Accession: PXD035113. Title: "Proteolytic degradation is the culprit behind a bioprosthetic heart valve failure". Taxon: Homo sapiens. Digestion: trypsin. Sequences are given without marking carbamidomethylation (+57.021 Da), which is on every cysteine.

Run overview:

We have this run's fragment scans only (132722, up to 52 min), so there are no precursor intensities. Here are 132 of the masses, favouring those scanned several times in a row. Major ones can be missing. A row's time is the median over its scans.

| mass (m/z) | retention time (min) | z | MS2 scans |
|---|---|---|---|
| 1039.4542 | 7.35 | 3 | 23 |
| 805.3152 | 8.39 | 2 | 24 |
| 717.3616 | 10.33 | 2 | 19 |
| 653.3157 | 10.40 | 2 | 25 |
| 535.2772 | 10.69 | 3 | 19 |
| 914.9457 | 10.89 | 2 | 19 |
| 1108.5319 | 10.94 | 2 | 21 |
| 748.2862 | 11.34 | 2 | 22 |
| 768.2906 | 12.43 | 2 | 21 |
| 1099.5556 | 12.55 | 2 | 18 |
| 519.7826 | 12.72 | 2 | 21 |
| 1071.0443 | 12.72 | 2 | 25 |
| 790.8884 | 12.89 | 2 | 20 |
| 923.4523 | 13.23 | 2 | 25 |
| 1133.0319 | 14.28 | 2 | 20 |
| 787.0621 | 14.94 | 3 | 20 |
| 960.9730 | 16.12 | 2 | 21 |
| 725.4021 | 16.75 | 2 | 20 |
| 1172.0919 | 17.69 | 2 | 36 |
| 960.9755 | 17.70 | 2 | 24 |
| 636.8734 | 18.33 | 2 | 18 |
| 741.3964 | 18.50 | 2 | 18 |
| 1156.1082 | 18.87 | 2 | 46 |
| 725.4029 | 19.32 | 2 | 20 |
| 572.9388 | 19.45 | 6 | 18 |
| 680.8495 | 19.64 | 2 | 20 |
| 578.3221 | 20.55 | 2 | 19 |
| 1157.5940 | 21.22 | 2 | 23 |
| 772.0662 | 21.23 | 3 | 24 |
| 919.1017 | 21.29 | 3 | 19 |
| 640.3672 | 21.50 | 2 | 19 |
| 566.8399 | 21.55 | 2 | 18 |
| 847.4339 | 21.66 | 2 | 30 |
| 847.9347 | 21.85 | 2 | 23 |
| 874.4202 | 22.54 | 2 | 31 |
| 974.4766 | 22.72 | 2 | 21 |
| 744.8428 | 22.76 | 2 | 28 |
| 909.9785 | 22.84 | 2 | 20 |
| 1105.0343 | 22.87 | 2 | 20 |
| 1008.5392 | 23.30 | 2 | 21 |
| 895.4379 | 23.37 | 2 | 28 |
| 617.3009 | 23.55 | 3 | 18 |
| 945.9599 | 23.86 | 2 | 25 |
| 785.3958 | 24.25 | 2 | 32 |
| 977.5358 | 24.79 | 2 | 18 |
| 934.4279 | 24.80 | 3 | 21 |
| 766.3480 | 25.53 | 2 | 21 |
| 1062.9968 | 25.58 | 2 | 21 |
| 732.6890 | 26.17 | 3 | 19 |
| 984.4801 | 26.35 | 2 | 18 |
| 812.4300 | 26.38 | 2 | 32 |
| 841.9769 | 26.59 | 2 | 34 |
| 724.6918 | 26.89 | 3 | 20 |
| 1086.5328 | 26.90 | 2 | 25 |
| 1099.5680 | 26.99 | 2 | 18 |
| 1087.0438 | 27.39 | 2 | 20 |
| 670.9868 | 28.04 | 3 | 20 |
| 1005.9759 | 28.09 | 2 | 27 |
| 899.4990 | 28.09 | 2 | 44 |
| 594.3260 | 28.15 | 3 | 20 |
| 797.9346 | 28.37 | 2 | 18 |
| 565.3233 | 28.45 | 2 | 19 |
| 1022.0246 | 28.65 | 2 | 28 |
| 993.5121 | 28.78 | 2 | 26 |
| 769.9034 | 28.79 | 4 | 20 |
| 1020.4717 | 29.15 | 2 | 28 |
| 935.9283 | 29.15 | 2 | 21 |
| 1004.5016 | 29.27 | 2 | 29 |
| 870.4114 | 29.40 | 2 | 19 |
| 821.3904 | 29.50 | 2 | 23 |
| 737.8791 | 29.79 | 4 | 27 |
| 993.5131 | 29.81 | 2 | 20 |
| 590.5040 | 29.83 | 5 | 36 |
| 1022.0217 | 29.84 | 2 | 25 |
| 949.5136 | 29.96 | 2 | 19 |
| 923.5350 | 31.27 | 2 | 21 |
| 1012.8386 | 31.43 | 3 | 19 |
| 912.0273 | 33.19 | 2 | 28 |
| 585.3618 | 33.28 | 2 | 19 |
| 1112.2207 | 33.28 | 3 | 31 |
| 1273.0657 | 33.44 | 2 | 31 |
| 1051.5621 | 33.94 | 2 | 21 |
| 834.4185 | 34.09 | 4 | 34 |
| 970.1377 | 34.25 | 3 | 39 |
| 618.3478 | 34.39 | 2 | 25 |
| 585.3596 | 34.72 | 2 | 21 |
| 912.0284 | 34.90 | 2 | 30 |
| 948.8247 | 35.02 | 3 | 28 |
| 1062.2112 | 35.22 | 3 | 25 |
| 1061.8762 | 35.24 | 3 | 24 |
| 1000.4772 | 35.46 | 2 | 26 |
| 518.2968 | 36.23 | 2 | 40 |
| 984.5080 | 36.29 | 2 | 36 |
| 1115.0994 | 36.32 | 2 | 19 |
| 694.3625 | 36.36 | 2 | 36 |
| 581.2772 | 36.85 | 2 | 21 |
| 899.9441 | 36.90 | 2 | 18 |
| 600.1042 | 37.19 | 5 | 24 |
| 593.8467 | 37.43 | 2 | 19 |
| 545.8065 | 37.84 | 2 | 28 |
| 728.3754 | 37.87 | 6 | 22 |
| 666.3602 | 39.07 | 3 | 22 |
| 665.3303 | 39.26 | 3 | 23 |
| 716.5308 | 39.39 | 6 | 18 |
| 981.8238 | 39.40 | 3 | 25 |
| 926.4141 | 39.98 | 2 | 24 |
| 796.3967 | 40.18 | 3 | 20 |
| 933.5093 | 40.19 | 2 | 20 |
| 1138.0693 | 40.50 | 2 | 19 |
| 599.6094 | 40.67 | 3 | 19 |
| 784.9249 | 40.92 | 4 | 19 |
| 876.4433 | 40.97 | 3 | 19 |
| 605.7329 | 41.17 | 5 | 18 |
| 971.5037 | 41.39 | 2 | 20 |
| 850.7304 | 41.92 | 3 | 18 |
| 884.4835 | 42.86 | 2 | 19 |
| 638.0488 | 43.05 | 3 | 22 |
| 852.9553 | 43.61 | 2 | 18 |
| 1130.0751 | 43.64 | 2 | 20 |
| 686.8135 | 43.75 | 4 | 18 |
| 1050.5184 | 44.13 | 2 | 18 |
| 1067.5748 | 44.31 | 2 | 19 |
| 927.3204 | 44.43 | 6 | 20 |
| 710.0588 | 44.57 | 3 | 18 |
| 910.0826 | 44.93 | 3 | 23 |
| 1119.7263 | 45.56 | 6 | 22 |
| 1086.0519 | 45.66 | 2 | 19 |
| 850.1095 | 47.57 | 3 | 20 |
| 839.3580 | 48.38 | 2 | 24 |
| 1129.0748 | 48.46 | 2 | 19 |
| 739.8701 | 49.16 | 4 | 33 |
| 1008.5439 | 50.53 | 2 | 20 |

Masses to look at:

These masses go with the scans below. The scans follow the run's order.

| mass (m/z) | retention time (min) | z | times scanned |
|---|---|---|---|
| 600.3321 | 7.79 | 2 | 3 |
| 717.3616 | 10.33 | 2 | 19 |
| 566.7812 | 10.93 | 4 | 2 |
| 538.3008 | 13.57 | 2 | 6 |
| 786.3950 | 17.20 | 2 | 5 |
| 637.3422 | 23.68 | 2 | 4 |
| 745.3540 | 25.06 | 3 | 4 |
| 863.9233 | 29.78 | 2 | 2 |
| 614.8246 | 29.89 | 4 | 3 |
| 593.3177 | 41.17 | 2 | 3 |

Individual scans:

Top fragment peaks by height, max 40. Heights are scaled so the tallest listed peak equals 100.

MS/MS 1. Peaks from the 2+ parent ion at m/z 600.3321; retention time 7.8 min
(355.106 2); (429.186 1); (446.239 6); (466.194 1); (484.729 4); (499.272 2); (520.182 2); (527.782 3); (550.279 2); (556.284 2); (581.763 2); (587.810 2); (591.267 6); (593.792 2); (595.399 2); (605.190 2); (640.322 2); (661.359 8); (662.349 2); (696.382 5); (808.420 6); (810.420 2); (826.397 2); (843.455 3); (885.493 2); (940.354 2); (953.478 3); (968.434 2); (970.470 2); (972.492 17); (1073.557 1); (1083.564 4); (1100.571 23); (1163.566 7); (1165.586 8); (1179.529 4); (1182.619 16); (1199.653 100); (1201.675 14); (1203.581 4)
Candidate peptides:
1. VKEFLHNQGK, near certain, 99%
Labelled peaks:
1199.65 → p
972.49 → y8
446.24 → y4
696.38 → y6
1083.56 → y9-NH3
843.46 → y7

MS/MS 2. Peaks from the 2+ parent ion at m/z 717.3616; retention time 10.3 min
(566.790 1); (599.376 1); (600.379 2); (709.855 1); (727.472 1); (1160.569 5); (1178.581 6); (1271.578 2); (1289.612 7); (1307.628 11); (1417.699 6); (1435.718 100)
Candidate peptides:
1. KECCEKPLLEK, toss-up, 60%
Labelled peaks:
727.47 → y6
599.38 → y5

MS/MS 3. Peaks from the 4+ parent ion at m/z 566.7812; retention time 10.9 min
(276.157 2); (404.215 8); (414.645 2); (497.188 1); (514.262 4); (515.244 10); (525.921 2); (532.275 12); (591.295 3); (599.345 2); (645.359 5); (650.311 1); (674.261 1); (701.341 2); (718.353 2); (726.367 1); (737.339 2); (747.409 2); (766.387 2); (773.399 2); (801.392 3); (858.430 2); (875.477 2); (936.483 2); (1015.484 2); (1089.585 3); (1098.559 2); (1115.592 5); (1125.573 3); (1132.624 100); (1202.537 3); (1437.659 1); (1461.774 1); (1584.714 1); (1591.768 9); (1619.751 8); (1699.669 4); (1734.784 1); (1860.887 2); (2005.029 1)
Candidate peptides:
1. CTTNKLSEKHEGSFIQGAEK, very likely, 90%
Labelled peaks:
532.28 → y5
515.24 → y5-NH3
1591.77 → a14
404.22 → y4
1619.75 → b14
645.36 → y6
514.26 → y5-H2O
591.30 → b10-H2O^2
718.35 → b6
936.48 → y9
276.16 → y2
1860.89 → b16

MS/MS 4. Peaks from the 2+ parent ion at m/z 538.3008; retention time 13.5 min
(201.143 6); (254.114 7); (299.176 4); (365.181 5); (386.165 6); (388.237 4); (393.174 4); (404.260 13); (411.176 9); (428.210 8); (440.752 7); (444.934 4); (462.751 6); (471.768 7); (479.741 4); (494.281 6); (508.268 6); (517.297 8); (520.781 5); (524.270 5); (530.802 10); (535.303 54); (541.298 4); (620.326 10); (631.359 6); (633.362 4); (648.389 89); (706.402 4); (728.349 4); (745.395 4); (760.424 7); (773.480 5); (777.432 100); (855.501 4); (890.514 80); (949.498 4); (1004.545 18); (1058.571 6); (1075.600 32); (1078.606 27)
Candidate peptides:
1. ANLEIMTKR, near certain, 99%
Labelled peaks:
777.43 → y6
648.39 → y5
890.51 → y7
535.30 → y4
1075.60 → p
1004.55 → y8
404.26 → y3
517.30 → y4-H2O
428.21 → b4
631.36 → y5-NH3
524.27 → b5-NH3
541.30 → b5
299.18 → b3

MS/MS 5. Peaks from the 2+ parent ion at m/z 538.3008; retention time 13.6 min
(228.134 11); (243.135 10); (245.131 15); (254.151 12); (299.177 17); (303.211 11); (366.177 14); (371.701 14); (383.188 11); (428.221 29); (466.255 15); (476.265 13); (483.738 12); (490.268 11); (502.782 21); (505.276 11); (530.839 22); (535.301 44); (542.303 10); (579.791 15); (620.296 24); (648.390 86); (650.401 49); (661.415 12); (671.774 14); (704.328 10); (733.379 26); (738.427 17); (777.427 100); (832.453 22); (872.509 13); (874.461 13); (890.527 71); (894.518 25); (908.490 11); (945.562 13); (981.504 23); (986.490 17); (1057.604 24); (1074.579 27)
The same precursor as scan 4 and at about the same time. Recurring here: scan 4's b3, b4, y4, y5, y6 and y7.
Candidate peptides:
1. ANLEIMTKR, near certain, 99%
Labelled peaks:
777.43 → y6
648.39 → y5
890.53 → y7
535.30 → y4
428.22 → b4
502.78 → y8^2
299.18 → b3
245.13 → int. IM
872.51 → y7-H2O
303.21 → y2
228.13 → int. NL
243.14 → int. LE

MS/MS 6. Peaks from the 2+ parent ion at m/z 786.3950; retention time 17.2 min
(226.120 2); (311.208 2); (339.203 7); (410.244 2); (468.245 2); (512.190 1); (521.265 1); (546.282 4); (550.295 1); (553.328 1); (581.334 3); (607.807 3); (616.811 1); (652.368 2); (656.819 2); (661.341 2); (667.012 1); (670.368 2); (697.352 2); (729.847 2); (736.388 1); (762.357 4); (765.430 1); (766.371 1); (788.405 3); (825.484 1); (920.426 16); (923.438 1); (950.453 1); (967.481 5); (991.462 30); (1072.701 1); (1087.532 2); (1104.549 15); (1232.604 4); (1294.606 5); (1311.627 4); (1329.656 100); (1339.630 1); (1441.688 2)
Candidate peptides:
1. LEPQIASASEYAHR, near certain, 99%
Labelled peaks:
1329.66 → y12
991.46 → y9
920.43 → y8
1104.55 → y10
339.20 → int. PQI
546.28 → y4
762.36 → y6
1232.60 → y11
581.33 → b5
607.81 → y11-H2O^2
656.82 → y12-NH3^2
1441.69 → y13-NH3
729.85 → y13^2
410.24 → int. PQIA
652.37 → b6
226.12 → int. PQ
468.25 → b4
1087.53 → y10-NH3
616.81 → y11^2

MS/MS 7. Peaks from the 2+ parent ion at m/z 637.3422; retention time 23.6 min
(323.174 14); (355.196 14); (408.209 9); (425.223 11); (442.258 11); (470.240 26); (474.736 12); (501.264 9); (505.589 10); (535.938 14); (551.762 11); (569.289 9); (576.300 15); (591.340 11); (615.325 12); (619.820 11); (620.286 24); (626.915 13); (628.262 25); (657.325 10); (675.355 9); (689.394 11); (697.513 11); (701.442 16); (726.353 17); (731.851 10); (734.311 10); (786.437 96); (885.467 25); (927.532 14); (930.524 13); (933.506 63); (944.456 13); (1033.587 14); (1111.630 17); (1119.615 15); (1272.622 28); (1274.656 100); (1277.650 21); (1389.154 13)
Candidate peptides:
1. GPSVFPLAPSSKS, near certain, 99%
Labelled peaks:
786.44 → y8
933.51 → y9
470.24 → b5-H2O
1119.62 → y11
576.30 → y6
323.17 → b4-H2O
408.21 → y4

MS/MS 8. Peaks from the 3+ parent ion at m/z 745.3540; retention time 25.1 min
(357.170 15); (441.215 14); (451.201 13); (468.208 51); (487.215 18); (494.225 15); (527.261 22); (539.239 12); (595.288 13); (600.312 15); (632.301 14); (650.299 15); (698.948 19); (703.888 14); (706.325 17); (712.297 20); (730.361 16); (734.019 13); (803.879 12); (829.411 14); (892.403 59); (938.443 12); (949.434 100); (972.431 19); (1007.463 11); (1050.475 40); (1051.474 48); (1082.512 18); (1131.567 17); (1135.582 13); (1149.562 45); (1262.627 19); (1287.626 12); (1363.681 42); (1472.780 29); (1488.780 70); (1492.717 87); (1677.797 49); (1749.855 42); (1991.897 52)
Candidate peptides:
1. ELN(+0.98)QAGQETLVTGWGYHSSR, likely, 70%
2. ELNQ(+0.98)AGQETLVTGWGYHSSR, long shot, 25%
The fragments leave the site open.
Labelled peaks (best match):
949.43 → y8
1492.72 → y13
892.40 → y7
1991.90 → y18
468.21 → b4-H2O
1677.80 → y15
1051.47 → y9+i
1149.56 → y10
1363.68 → y12
1050.48 → y9
972.43 → b9
1262.63 → y11
706.33 → y6
539.24 → b5-H2O

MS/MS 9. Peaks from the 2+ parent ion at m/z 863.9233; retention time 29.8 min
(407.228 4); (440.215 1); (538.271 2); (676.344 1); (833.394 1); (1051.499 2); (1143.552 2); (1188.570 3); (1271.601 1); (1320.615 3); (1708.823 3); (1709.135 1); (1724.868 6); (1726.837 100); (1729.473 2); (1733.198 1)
Candidate peptides:
1. PGGIDVHTHFQMPYK, very likely, 90%
Labelled peaks:
1726.84 → p
407.23 → y3
1320.62 → b12
1188.57 → y9
538.27 → y4
1051.50 → y8
440.22 → b5
676.34 → b7

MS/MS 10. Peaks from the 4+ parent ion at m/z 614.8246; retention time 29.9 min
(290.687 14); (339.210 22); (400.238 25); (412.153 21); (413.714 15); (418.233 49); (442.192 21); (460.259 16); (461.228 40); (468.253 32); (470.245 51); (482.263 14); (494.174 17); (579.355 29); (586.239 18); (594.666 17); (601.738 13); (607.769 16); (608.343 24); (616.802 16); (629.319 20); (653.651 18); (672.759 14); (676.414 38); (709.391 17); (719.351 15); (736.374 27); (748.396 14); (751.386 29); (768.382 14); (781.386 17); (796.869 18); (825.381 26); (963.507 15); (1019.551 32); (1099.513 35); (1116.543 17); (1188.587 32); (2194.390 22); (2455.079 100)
Candidate peptides:
1. WAHLDIAGVMTNKDEVPYLRK, very likely, 90%
Labelled peaks:
676.41 → y5
1019.55 → y8
579.36 → y4
736.37 → b6
963.51 → b9
482.26 → b9^2
768.38 → b14-NH3^2

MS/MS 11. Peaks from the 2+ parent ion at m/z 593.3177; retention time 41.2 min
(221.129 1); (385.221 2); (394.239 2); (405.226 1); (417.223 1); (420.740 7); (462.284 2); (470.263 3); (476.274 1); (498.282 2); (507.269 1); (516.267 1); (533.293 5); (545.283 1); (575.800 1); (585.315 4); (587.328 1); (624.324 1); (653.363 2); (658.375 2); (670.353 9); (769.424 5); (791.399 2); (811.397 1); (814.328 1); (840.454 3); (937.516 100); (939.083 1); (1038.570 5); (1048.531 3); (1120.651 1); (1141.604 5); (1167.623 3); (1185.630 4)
Candidate peptides:
1. FTPAVHASLDK, near certain, 99%
Labelled peaks:
937.52 → y9
670.35 → y6
420.74 → y8^2
1038.57 → y10
769.42 → y7
533.29 → y5
1185.63 → p
840.45 → y8
385.22 → y7^2
405.23 → int. PAVH
811.40 → b8
516.27 → y5-NH3
221.13 → a2

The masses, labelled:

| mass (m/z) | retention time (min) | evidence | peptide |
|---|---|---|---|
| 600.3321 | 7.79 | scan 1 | VKEFLHNQGK |
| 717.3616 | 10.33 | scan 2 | KECCEKPLLEK (uncertain) |
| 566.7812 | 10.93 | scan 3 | CTTNKLSEKHEGSFIQGAEK |
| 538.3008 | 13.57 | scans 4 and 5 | ANLEIMTKR |
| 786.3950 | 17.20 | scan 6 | LEPQIASASEYAHR |
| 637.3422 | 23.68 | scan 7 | GPSVFPLAPSSKS |
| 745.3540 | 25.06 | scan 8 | ELN(+0.98)QAGQETLVTGWGYHSSR (site uncertain) |
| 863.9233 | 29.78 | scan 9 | PGGIDVHTHFQMPYK |
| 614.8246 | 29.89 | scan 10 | WAHLDIAGVMTNKDEVPYLRK |
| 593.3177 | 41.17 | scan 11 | FTPAVHASLDK |